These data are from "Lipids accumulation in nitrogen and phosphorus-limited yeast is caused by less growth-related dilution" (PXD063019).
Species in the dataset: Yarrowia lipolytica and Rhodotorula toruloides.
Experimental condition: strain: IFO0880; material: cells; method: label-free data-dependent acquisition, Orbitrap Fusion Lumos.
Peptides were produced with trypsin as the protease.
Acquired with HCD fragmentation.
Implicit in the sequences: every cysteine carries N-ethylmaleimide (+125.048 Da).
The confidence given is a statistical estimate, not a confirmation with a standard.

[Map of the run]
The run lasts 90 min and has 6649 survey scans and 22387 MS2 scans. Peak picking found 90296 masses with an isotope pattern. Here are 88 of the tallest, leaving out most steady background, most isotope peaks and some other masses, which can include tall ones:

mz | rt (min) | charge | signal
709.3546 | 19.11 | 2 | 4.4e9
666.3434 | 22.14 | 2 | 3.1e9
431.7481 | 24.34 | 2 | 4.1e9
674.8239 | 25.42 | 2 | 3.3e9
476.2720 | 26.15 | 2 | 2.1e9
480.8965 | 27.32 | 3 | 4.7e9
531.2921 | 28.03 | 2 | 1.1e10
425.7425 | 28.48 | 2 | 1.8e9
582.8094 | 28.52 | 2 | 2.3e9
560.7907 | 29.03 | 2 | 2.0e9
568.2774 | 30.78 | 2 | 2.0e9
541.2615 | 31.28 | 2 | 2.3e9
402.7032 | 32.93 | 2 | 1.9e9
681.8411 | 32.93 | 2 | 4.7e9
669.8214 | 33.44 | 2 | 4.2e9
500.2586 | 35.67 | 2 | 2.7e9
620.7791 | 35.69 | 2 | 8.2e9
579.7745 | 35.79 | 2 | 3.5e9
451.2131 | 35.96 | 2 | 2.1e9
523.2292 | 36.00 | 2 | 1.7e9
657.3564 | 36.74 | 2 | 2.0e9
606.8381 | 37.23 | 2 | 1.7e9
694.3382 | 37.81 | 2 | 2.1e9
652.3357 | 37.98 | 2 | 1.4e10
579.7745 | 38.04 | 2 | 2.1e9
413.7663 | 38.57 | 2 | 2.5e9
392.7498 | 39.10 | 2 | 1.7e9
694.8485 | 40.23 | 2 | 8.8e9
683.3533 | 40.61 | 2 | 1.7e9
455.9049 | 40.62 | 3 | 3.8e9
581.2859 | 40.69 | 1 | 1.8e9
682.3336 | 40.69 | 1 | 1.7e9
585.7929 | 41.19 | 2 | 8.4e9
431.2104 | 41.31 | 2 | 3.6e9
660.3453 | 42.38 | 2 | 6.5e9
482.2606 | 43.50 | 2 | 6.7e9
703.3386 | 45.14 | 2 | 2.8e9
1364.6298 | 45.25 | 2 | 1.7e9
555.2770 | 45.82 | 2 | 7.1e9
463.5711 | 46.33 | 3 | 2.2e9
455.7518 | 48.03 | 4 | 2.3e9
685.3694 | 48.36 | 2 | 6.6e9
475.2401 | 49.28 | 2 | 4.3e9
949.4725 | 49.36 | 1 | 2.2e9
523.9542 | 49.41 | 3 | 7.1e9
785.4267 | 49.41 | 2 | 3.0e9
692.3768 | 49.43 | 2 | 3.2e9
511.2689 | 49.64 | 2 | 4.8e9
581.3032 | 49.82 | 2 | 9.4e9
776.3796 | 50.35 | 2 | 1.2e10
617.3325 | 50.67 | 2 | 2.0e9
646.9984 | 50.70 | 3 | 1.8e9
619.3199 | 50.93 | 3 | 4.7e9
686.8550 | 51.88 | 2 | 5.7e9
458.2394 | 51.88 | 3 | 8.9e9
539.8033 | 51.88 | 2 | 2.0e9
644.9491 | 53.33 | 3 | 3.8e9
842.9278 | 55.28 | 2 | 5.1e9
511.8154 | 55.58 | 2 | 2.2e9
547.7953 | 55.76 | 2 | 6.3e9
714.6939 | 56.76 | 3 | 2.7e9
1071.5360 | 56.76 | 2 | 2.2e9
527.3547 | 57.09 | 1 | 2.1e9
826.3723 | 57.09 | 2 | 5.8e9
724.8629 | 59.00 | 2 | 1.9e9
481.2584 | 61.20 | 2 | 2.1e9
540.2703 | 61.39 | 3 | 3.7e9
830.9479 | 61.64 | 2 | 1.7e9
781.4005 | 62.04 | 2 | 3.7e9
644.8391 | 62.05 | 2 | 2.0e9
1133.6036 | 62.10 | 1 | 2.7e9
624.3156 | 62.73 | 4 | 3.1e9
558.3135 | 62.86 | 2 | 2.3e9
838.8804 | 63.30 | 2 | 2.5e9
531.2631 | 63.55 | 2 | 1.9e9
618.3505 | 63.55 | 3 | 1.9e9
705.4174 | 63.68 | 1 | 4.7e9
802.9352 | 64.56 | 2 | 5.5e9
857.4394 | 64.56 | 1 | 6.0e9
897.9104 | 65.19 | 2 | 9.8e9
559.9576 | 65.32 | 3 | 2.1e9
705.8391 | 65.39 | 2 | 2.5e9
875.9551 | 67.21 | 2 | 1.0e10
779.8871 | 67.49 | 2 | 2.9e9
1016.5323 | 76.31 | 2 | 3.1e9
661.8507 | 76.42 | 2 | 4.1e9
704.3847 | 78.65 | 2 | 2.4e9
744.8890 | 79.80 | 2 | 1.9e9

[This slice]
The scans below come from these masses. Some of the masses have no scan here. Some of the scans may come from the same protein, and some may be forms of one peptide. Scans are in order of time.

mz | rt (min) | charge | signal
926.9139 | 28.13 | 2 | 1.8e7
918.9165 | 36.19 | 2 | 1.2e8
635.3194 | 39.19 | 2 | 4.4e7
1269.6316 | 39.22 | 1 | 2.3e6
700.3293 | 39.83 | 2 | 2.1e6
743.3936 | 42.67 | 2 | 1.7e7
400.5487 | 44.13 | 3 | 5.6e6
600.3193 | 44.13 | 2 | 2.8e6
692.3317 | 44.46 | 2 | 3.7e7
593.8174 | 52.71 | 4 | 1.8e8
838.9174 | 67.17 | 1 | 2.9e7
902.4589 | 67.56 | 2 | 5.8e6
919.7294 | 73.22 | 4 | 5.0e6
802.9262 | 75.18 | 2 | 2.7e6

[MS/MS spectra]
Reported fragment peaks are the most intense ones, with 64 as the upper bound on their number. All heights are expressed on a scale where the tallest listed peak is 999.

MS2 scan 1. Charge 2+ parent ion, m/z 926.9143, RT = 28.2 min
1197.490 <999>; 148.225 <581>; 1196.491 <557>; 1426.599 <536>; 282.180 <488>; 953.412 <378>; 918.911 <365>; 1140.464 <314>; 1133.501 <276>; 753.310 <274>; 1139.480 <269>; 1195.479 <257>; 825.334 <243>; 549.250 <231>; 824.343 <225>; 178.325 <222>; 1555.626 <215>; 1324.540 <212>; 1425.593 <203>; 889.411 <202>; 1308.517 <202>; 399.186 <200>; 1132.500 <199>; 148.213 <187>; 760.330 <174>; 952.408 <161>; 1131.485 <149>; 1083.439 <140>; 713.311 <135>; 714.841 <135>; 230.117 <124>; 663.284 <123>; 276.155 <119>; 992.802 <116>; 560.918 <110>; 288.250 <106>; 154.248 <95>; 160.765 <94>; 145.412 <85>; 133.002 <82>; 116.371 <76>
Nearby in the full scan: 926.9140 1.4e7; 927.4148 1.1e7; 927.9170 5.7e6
Annotated peaks: 276.155 y2 +EK | 549.250 y5 +GSE | 753.310 y7 +GM(ox) | 824.343 y8 +A | 952.408 y10 +GA | 1195.479 y13 +GGE | 1131.485 y13-CH4SO | 282.180 b3-H2O
Best match: LSVETQGGEGAAGM(ox)GSEEK
Confidence in the match: 90%
Source protein: BY PROTMAP: gi|472582732|gb|EMS20403.1| protein of heat shock protein Hsp70 family [Rhodosporidium toruloides NP11] gi|647401986|emb|CDR48293.1| RHTO0S17e00562g1_1 [Rhodosporidium toruloides] (FGENESH: predicted gene_13.127, A0A0K3CT81)

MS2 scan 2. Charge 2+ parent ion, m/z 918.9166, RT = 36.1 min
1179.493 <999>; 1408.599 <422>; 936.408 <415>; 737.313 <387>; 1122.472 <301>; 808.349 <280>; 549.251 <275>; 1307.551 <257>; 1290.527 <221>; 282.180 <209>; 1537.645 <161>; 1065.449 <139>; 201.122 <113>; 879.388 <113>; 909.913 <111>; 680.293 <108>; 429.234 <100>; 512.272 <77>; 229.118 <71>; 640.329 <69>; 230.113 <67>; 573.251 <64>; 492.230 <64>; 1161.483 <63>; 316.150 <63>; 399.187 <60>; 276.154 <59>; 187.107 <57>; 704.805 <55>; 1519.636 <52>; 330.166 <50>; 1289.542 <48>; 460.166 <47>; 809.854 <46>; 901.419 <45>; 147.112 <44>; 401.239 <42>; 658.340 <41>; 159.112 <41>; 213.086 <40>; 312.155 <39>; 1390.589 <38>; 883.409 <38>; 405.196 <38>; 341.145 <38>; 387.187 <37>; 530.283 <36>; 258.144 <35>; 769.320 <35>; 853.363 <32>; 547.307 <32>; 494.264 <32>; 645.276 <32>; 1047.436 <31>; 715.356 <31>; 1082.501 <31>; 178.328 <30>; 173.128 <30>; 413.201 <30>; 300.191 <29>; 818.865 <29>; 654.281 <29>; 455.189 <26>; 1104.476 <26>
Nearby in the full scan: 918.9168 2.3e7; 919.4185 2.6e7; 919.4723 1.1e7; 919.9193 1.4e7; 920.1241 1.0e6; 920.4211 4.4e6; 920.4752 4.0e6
Against scan 1, the neutral mass is about 16.00 Da lighter. Recurring here: that scan's y2 and y5. Moved by the same mass: scan 1's y7 to 737.313, y8 to 808.349, y10 to 936.408, y13 to 1179.493.
Annotated peaks: 147.112 y1 +K | 276.154 y2 +E | 405.196 y3 +E | 492.230 y4 +S | 549.251 y5 +G | 680.293 y6 +M | 737.313 y7 +G | 808.349 y8 +A | 879.388 y9 +A | 936.408 y10 +G | 1065.449 y11 +E | 1122.472 y12 +G | 1179.493 y13 +G | 1307.551 y14 +Q | 654.281 y14²⁺ | 1408.599 y15 +T | 704.805 y15²⁺ | 1537.645 y16 +E | 769.320 y16²⁺ | 818.865 y17²⁺ +V | 201.122 b2 +LS | 300.191 b3 +V | 429.234 b4 +E | 530.283 b5 +T | 658.340 b6 +Q | 715.356 b7 +G | 901.419 b9 +GE | 258.144 y2-H2O | 387.187 y3-H2O | 1047.436 y11-H2O | 1161.483 y13-H2O | 1289.542 y14-H2O | 1290.527 y14-NH3 | 645.276 y14-H2O²⁺ | 1390.589 y15-H2O | 1519.636 y16-H2O | 809.854 y17-H2O²⁺ | 853.363 y18-H2O²⁺ | 282.180 b3-H2O | 512.272 b5-H2O | 640.329 b6-H2O | 883.409 b9-H2O | 1082.501 b12-H2O | 173.128 a2 | 401.239 a4 | 909.913 precursor-H2O²⁺ | 159.112 internal SV-CO | 187.107 internal SV | 229.118 internal VE | 230.113 internal TQ | 312.155 internal VET-H2O | 316.150 internal SVE | 330.166 internal VET
Best match: LSVETQGGEGAAGMGSEEK
Confidence in the match: 99%
Source protein: BY PROTMAP: gi|472582732|gb|EMS20403.1| protein of heat shock protein Hsp70 family [Rhodosporidium toruloides NP11] gi|647401986|emb|CDR48293.1| RHTO0S17e00562g1_1 [Rhodosporidium toruloides] (FGENESH: predicted gene_13.127, A0A0K3CT81)

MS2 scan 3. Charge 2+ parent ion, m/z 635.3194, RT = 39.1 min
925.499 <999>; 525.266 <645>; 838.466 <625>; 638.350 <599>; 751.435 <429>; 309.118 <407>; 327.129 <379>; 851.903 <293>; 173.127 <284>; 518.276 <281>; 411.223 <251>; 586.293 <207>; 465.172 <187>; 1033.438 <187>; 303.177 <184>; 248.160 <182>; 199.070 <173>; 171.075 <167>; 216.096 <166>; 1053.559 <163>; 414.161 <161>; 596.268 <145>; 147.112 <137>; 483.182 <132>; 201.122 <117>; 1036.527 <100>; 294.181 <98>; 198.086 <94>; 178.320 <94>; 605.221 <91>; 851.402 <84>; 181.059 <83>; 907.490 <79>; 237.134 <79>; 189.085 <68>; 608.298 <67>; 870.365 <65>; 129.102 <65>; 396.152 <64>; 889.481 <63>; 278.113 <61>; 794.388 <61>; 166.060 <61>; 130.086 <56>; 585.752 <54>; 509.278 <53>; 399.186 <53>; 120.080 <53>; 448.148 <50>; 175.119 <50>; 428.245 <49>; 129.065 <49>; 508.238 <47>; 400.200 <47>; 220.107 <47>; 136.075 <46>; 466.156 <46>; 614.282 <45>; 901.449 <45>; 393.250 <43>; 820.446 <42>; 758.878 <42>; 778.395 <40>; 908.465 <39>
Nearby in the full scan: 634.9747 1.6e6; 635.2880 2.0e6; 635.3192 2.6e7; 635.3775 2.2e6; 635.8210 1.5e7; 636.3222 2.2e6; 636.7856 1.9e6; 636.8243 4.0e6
Annotated peaks: 147.112 y1 +K | 248.160 y2 +T | 411.223 y3 +Y | 525.266 y4 +N | 638.350 y5 +I | 751.435 y6 +L | 838.466 y7 +S | 925.499 y8 +S | 1053.559 y9 +Q | 129.102 y1-H2O | 130.086 y1-NH3 | 508.238 y4-NH3 | 907.490 y8-H2O | 908.465 y8-NH3 | 1036.527 y9-NH3 | 518.276 y9-H2O²⁺ | 199.070 b2-H2O | 327.129 b3-H2O | 414.161 b4-H2O | 614.282 b6-H2O | 189.085 a2 | 173.127 internal SL-CO | 198.086 internal SQ-H2O | 201.122 internal SL | 216.096 internal SQ | 278.113 internal NY | 136.075 immonium Y
Best match: ESQSSLINYTK
Confidence in the match: 99%
Source protein: BY PROTMAP: gi|472583782|gb|EMS21406.1| GATA transcription factor [Rhodosporidium toruloides NP11] gi|647402199|emb|CDR48480.1| RHTO0S18e00980g1_1 [Rhodosporidium toruloides] (FGENESH: predicted gene_4.90, A0A0K3CC29)

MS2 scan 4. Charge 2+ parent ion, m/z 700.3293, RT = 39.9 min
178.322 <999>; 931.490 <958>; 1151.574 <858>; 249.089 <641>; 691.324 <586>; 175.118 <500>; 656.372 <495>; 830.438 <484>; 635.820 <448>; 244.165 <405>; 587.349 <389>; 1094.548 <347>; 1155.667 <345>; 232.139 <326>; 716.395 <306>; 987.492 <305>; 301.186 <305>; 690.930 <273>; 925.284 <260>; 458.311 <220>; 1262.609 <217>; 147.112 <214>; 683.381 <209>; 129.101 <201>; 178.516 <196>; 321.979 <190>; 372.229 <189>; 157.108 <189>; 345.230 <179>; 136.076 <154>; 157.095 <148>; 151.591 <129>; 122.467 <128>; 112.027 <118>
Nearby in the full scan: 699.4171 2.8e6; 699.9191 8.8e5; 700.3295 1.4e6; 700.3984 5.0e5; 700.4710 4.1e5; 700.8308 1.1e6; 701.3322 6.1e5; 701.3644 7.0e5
Annotated peaks: 175.118 y1 +R | 232.139 y2 +G | 345.230 y3 +I | 458.311 y4 +I | 587.349 y5 +E | 716.395 y6 +E | 830.438 y7 +N | 931.490 y8 +T | 1094.548 y9 +Y | 1151.574 y10 +G | 249.089 b2 +M(ox)T | 157.108 y1-H2O | 691.324 precursor-H2O²⁺ | 136.076 immonium Y
Best match: M(ox)TGYTNEEIIGR
Confidence in the match: 99%
Source protein: BY PROTMAP: gi|472583782|gb|EMS21406.1| GATA transcription factor [Rhodosporidium toruloides NP11] gi|647402199|emb|CDR48480.1| RHTO0S18e00980g1_1 [Rhodosporidium toruloides] (FGENESH: predicted gene_4.90, A0A0K3CC29)

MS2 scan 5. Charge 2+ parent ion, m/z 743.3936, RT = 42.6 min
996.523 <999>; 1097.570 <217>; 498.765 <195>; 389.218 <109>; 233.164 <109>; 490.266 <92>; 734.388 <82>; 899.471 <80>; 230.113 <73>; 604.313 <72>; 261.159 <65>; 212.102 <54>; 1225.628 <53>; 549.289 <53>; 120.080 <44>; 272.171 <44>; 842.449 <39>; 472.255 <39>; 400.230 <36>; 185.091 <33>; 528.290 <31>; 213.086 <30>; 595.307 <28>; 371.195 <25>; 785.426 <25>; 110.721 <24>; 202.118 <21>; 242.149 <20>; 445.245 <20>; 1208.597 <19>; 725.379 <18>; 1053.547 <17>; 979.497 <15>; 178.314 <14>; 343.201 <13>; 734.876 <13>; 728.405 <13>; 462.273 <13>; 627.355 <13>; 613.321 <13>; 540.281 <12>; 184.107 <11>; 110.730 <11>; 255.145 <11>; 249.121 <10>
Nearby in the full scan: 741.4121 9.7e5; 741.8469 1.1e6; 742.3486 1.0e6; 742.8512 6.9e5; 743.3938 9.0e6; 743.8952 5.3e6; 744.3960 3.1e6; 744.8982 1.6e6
Annotated peaks: 272.171 y2 +PR | 400.230 y4 +GA | 528.290 y5 +Q | 627.355 y6 +V | 728.405 y7 +T | 785.426 y8 +G | 842.449 y9 +G | 899.471 y10 +G | 996.523 y11 +P | 498.765 y11²⁺ | 1097.570 y12 +T | 549.289 y12²⁺ | 1225.628 y13 +Q | 613.321 y13²⁺ | 261.159 b2 +FL | 389.218 b3 +Q | 490.266 b4 +T | 255.145 y2-NH3 | 979.497 y11-NH3 | 540.281 y12-H2O²⁺ | 1208.597 y13-NH3 | 604.313 y13-H2O²⁺ | 472.255 b4-H2O | 233.164 a2 | 462.273 a4 | 734.388 precursor-H2O²⁺ | 734.876 precursor-NH3²⁺ | 202.118 internal QT-CO | 212.102 internal PGG | 230.113 internal QT | 242.149 internal LQ | 120.080 immonium F
Best match: FLQTPGGGTVQGAPR
Confidence in the match: 99%
Source protein: BY PROTMAP: gi|472583782|gb|EMS21406.1| GATA transcription factor [Rhodosporidium toruloides NP11] gi|647402199|emb|CDR48480.1| RHTO0S18e00980g1_1 [Rhodosporidium toruloides] (FGENESH: predicted gene_4.90, A0A0K3CC29)

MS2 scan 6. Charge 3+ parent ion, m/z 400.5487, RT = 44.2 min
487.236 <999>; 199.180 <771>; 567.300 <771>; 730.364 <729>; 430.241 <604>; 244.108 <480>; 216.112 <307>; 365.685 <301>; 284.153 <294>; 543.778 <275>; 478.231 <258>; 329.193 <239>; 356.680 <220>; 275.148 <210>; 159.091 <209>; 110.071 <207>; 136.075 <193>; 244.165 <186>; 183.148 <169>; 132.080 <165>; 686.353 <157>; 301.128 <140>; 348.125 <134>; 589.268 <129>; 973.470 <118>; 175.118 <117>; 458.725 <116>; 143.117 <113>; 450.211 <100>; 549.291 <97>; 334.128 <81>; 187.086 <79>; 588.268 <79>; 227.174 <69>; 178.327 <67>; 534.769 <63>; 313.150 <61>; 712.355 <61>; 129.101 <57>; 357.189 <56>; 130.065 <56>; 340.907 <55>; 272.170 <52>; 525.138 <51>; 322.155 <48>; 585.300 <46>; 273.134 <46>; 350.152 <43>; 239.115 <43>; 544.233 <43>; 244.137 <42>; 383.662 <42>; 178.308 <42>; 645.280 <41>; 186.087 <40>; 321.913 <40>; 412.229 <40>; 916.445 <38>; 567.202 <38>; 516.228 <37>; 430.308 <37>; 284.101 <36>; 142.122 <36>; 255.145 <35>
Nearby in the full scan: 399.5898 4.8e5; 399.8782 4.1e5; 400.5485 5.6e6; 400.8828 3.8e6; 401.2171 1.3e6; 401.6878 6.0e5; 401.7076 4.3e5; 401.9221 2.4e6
Annotated peaks: 175.118 y1 +R | 272.170 y2 +P | 329.193 y3 +G | 430.241 y4 +T | 567.300 y5 +H | 284.153 y5²⁺ | 730.364 y6 +Y | 365.685 y6²⁺ | 916.445 y7 +W | 458.725 y7²⁺ | 973.470 y8 +G | 487.236 y8²⁺ | 543.778 y9²⁺ +I | 227.174 b2 +LI | 255.145 y2-NH3 | 412.229 y4-H2O | 549.291 y5-H2O | 275.148 y5-H2O²⁺ | 712.355 y6-H2O | 356.680 y6-H2O²⁺ | 450.211 y7-NH3²⁺ | 478.231 y8-H2O²⁺ | 534.769 y9-H2O²⁺ | 199.180 a2 | 216.112 internal GW-CO | 239.115 internal HT | 244.108 internal GW | 273.134 internal YH-CO | 301.128 internal YH | 322.155 internal WY-CO | 350.152 internal WY | 357.189 internal IGW | 544.233 internal GWYH | 110.071 immonium H | 136.075 immonium Y | 159.091 immonium W
Best match: LIGWYHTGPR
Confidence in the match: 99%
Source protein: RHTO0S26e00892g1_1 (RHTO0S_26e00892g, A0A061BHF4)

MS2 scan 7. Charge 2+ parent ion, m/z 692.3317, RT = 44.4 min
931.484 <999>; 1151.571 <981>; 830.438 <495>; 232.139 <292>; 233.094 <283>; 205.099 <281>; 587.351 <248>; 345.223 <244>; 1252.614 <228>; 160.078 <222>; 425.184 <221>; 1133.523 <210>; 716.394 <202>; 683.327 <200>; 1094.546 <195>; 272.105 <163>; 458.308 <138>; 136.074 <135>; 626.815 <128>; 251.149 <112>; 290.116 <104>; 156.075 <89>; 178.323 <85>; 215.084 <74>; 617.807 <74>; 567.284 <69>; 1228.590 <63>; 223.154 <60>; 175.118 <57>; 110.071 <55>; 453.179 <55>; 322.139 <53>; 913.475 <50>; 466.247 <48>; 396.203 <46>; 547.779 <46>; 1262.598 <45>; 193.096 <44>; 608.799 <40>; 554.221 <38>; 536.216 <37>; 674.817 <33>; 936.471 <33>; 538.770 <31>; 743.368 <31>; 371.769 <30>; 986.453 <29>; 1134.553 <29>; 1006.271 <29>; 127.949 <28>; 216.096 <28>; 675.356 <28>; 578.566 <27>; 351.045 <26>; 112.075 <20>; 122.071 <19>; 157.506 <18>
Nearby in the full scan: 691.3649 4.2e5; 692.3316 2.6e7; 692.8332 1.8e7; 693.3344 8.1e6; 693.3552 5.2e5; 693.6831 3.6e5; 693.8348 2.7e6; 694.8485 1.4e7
Compared with scan 4, this peptide measures about 16.00 Da lighter. The peaks in common include scan 4's y3, y4, y5, y6, y7, y8, y9 and y10. Moved by the same mass: that scan's b2 to 233.094.
Annotated peaks: 175.118 y1 +R | 232.139 y2 +G | 345.223 y3 +I | 458.308 y4 +I | 587.351 y5 +E | 716.394 y6 +E | 830.438 y7 +N | 931.484 y8 +T | 466.247 y8²⁺ | 1094.546 y9 +Y | 547.779 y9²⁺ | 1151.571 y10 +G | 1252.614 y11 +T | 626.815 y11²⁺ | 233.094 b2 +MT | 290.116 b3 +G | 453.179 b4 +Y | 554.221 b5 +T | 913.475 y8-H2O | 538.770 y9-H2O²⁺ | 1134.553 y10-NH3 | 567.284 y10-H2O²⁺ | 617.807 y11-H2O²⁺ | 215.084 b2-H2O | 272.105 b3-H2O | 536.216 b5-H2O | 205.099 a2 | 425.184 a4 | 683.327 precursor-H2O²⁺ | 216.096 internal TN | 322.139 internal TGY | 136.074 immonium Y
Best match: MTGYTNEEIIGR
Confidence in the match: 99%
Source protein: BY PROTMAP: gi|472583782|gb|EMS21406.1| GATA transcription factor [Rhodosporidium toruloides NP11] gi|647402199|emb|CDR48480.1| RHTO0S18e00980g1_1 [Rhodosporidium toruloides] (FGENESH: predicted gene_4.90, A0A0K3CC29)

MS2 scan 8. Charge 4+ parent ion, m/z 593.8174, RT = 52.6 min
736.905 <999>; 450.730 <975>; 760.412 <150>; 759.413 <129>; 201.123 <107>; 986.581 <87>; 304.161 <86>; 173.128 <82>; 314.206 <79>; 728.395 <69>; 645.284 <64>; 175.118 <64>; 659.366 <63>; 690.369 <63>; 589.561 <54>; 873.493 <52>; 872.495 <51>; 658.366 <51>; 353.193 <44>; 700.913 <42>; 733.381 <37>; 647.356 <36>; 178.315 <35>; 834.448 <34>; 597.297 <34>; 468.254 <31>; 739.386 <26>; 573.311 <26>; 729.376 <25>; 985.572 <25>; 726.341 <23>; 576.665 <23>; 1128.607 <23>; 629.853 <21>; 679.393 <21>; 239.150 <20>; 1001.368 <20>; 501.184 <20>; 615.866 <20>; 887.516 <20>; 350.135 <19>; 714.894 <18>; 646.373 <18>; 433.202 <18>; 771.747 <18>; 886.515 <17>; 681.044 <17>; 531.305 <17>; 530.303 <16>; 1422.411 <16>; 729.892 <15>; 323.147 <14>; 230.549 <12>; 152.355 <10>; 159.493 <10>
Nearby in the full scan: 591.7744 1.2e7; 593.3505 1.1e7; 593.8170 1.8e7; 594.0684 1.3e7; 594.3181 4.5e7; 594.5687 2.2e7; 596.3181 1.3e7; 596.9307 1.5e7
Annotated peaks: 175.118 y1 +R | 304.161 y2 +E | 433.202 y3 +E | 645.284 y5 +PD | 323.147 y5²⁺ | 450.730 y7²⁺ +VR | 729.376 y12²⁺ | 834.448 y14²⁺ +PI | 739.386 y18³⁺ | 353.193 b5²⁺ | 573.311 b9²⁺ | 629.853 b10²⁺ +I | 679.393 b11²⁺ +V | 736.905 b12²⁺ +D | 576.665 b14³⁺ +VR | 647.356 b16³⁺ +PD | 690.369 b17³⁺ +E | 733.381 b18³⁺ +E | 1128.607 b9-NH3 | 728.395 b12-NH3²⁺ | 589.561 precursor-NH3⁴⁺ | 468.254 internal DVRP
Best match: RYTQRPIMVIVDVRPDEER
Confidence in the match: 99%
Source protein: RHTO0S26e00892g1_1 (RHTO0S_26e00892g, A0A061BHF4)

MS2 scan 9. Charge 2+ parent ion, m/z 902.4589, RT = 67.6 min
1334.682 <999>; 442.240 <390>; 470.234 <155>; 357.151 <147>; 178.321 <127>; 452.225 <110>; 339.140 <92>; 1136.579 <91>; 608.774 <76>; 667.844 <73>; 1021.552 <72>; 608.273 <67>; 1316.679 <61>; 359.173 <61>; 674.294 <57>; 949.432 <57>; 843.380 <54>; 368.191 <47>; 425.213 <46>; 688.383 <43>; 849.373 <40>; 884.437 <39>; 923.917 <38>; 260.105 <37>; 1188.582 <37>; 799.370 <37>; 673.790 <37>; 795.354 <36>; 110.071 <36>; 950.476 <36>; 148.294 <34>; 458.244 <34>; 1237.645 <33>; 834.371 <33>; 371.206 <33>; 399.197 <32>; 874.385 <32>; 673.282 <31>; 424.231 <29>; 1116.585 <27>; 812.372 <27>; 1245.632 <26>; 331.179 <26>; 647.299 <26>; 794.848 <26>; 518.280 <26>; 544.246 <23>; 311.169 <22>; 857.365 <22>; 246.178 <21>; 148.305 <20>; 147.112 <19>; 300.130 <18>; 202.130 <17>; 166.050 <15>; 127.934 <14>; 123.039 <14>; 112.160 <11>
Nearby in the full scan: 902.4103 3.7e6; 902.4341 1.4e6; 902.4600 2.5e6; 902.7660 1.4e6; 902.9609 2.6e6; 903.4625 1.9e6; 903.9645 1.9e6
Annotated peaks: 147.112 y1 +K | 518.280 y4 +EEI | 688.383 y6 +AV | 1021.552 y9 +AYV | 1136.579 y10 +D | 1334.682 y12 +PT | 667.844 y12²⁺ | 300.130 b5 | 357.151 b6 +G | 470.234 b7 +I | 1316.679 y12-H2O | 339.140 b6-H2O | 452.225 b7-H2O | 442.240 a7 | 647.299 internal PTDAYV
Best match: AGGGGGIPTDAYVAVEEIK
Confidence in the match: 99%
Source protein: RHTO0S26e00892g1_1 (RHTO0S_26e00892g, A0A061BHF4)

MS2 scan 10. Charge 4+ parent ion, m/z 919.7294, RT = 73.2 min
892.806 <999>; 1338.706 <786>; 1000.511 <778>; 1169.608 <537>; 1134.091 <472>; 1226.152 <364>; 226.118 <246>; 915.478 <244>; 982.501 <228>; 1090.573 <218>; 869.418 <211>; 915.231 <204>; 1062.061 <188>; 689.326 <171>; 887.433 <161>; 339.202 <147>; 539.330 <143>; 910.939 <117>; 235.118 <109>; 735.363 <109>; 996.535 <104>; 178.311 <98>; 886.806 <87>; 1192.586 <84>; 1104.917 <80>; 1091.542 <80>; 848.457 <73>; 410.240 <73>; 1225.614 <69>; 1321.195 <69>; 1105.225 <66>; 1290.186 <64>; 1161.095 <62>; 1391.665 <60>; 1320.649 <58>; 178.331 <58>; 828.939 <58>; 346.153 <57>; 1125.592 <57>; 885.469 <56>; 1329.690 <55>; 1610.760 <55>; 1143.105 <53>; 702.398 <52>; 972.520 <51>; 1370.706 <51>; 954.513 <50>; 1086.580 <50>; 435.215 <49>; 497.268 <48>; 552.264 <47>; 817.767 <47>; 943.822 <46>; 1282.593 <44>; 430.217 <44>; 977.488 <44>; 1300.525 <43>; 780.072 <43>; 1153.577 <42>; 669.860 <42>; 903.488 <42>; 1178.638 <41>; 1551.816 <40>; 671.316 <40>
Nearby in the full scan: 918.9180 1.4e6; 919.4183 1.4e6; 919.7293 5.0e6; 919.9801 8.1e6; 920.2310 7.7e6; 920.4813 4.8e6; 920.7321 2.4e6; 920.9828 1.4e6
Annotated peaks: 735.363 y6 | 848.457 y7 +L | 977.488 y8 +E | 1091.542 y9 +N | 1192.586 y10 +T | 1320.649 y11 +Q | 1391.665 y12 +A | 1062.061 y19²⁺ | 1090.573 y20²⁺ +G | 1134.091 y21²⁺ +S | 1169.608 y22²⁺ +A | 780.072 y22³⁺ | 1226.152 y23²⁺ +I | 817.767 y23³⁺ | 1290.186 y24²⁺ +Q | 892.806 y25³⁺ +P | 996.535 y28³⁺ +PTI | 1551.816 y29²⁺ +D | 1104.917 y31³⁺ +PL | 828.939 y31⁴⁺ | 885.469 y33⁴⁺ +PE | 235.118 b2 +HP | 689.326 b6 | 887.433 b8 +PT | 1000.511 b9 +I | 1225.614 b11 +PQ | 1338.706 b12 +I | 669.860 b12²⁺ | 1086.580 b21²⁺ | 1143.105 b22²⁺ +I | 1178.638 b23²⁺ +A | 1125.592 y21-NH3²⁺ | 1161.095 y22-NH3²⁺ | 1329.690 y25-H2O²⁺ | 346.153 b3-H2O | 671.316 b6-H2O | 869.418 b8-H2O | 435.215 b8-H2O²⁺ | 982.501 b9-H2O | 972.520 a9 | 915.231 precursor-H2O⁴⁺ | 915.478 precursor-NH3⁴⁺ | 226.118 internal PQ | 339.202 internal IPQ | 410.240 internal PQIA | 552.264 internal PEPLD
Best match: HPEPLDPTIPQIASGPSHIALIAQTNELSSEERK
Confidence in the match: 99%
Source protein: BY PROTMAP: gi|472583782|gb|EMS21406.1| GATA transcription factor [Rhodosporidium toruloides NP11] gi|647402199|emb|CDR48480.1| RHTO0S18e00980g1_1 [Rhodosporidium toruloides] (FGENESH: predicted gene_4.90, A0A0K3CC29)

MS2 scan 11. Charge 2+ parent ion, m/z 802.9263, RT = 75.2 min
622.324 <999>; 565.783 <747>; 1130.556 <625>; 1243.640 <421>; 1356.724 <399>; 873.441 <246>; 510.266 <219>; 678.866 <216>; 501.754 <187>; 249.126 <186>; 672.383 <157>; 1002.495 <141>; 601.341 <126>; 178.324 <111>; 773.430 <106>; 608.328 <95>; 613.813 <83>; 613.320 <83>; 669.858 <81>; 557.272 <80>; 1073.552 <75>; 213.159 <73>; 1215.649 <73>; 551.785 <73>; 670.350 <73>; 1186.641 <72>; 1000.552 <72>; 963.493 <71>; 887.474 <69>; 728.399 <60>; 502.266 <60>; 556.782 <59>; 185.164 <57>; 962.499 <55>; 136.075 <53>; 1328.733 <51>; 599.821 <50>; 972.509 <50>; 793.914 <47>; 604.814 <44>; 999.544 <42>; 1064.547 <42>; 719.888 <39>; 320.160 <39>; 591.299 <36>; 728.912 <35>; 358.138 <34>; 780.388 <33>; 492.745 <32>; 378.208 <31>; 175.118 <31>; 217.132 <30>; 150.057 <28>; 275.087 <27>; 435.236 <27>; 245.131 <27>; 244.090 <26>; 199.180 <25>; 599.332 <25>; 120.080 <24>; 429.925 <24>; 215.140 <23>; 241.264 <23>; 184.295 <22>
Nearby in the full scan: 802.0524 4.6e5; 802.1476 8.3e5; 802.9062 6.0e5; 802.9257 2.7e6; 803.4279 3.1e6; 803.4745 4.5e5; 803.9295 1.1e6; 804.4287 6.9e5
Annotated peaks: 150.057 y1 +M | 249.126 y2 +V | 601.341 b5 | 672.383 b6 +A | 773.430 b7 +T | 887.474 b8 +N | 1002.495 b9 +D | 501.754 b9²⁺ | 1130.556 b10 +Q | 565.783 b10²⁺ | 1243.640 b11 +L | 622.324 b11²⁺ | 1356.724 b12 +L | 678.866 b12²⁺ | 728.399 b13²⁺ +V | 435.236 b8-H2O²⁺ | 492.745 b9-H2O²⁺ | 556.782 b10-H2O²⁺ | 557.272 b10-NH3²⁺ | 613.320 b11-H2O²⁺ | 613.813 b11-NH3²⁺ | 669.858 b12-H2O²⁺ | 670.350 b12-NH3²⁺ | 719.888 b13-NH3²⁺ | 1215.649 a11 | 1328.733 a12 | 793.914 precursor-H2O²⁺ | 185.164 internal LV-CO | 213.159 internal LV | 358.138 internal NDQ | 120.080 immonium F
Best match: RPFTVATNDQLLVM
Confidence in the match: 99%
Source protein: RHTO0S26e00892g1_1 (RHTO0S_26e00892g, A0A061BHF4)

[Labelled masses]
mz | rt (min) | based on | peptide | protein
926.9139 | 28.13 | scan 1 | LSVETQGGEGAAGM(ox)GSEEK | BY PROTMAP: gi|472582732|gb|EMS20403.1| protein of heat shock protein Hsp70 family [Rhodosporidium toruloides NP11] gi|647401986|emb|CDR48293.1| RHTO0S17e00562g1_1 [Rhodosporidium toruloides] (A0A0K3CT81)
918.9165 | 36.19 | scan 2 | LSVETQGGEGAAGMGSEEK | BY PROTMAP: gi|472582732|gb|EMS20403.1| protein of heat shock protein Hsp70 family [Rhodosporidium toruloides NP11] gi|647401986|emb|CDR48293.1| RHTO0S17e00562g1_1 [Rhodosporidium toruloides] (A0A0K3CT81)
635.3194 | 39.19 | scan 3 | ESQSSLINYTK | BY PROTMAP: gi|472583782|gb|EMS21406.1| GATA transcription factor [Rhodosporidium toruloides NP11] gi|647402199|emb|CDR48480.1| RHTO0S18e00980g1_1 [Rhodosporidium toruloides] (A0A0K3CC29)
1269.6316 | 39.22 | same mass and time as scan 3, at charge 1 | ESQSSLINYTK | BY PROTMAP: gi|472583782|gb|EMS21406.1| GATA transcription factor [Rhodosporidium toruloides NP11] gi|647402199|emb|CDR48480.1| RHTO0S18e00980g1_1 [Rhodosporidium toruloides] (A0A0K3CC29)
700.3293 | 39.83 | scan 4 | M(ox)TGYTNEEIIGR | BY PROTMAP: gi|472583782|gb|EMS21406.1| GATA transcription factor [Rhodosporidium toruloides NP11] gi|647402199|emb|CDR48480.1| RHTO0S18e00980g1_1 [Rhodosporidium toruloides] (A0A0K3CC29)
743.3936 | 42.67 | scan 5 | FLQTPGGGTVQGAPR | BY PROTMAP: gi|472583782|gb|EMS21406.1| GATA transcription factor [Rhodosporidium toruloides NP11] gi|647402199|emb|CDR48480.1| RHTO0S18e00980g1_1 [Rhodosporidium toruloides] (A0A0K3CC29)
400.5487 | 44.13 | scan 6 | LIGWYHTGPR | RHTO0S26e00892g1_1 (A0A061BHF4)
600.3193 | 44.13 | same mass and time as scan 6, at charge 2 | LIGWYHTGPR | RHTO0S26e00892g1_1 (A0A061BHF4)
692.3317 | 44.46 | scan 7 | MTGYTNEEIIGR | BY PROTMAP: gi|472583782|gb|EMS21406.1| GATA transcription factor [Rhodosporidium toruloides NP11] gi|647402199|emb|CDR48480.1| RHTO0S18e00980g1_1 [Rhodosporidium toruloides] (A0A0K3CC29)
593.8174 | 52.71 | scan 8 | RYTQRPIMVIVDVRPDEER | RHTO0S26e00892g1_1 (A0A061BHF4)
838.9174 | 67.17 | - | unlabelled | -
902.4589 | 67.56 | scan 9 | AGGGGGIPTDAYVAVEEIK | RHTO0S26e00892g1_1 (A0A061BHF4)
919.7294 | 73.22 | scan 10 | HPEPLDPTIPQIASGPSHIALIAQTNELSSEERK | BY PROTMAP: gi|472583782|gb|EMS21406.1| GATA transcription factor [Rhodosporidium toruloides NP11] gi|647402199|emb|CDR48480.1| RHTO0S18e00980g1_1 [Rhodosporidium toruloides] (A0A0K3CC29)
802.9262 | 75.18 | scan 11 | RPFTVATNDQLLVM | RHTO0S26e00892g1_1 (A0A061BHF4)

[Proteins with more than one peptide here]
- Scans 3, 4, 5, 7 and 10: 4 peptides of BY PROTMAP: gi|472583782|gb|EMS21406.1| GATA transcription factor [Rhodosporidium toruloides NP11] gi|647402199|emb|CDR48480.1| RHTO0S18e00980g1_1 [Rhodosporidium toruloides] (FGENESH: predicted gene_4.90, A0A0K3CC29). These scans cover residues 387-398, 402-416, 436-446 and 853-886 of its 1127 residues.
- Scans 6, 8, 9 and 11: 4 peptides of RHTO0S26e00892g1_1 (RHTO0S_26e00892g, A0A061BHF4). These scans cover residues 98-107, 121-158 and 282-295 of its 370 residues.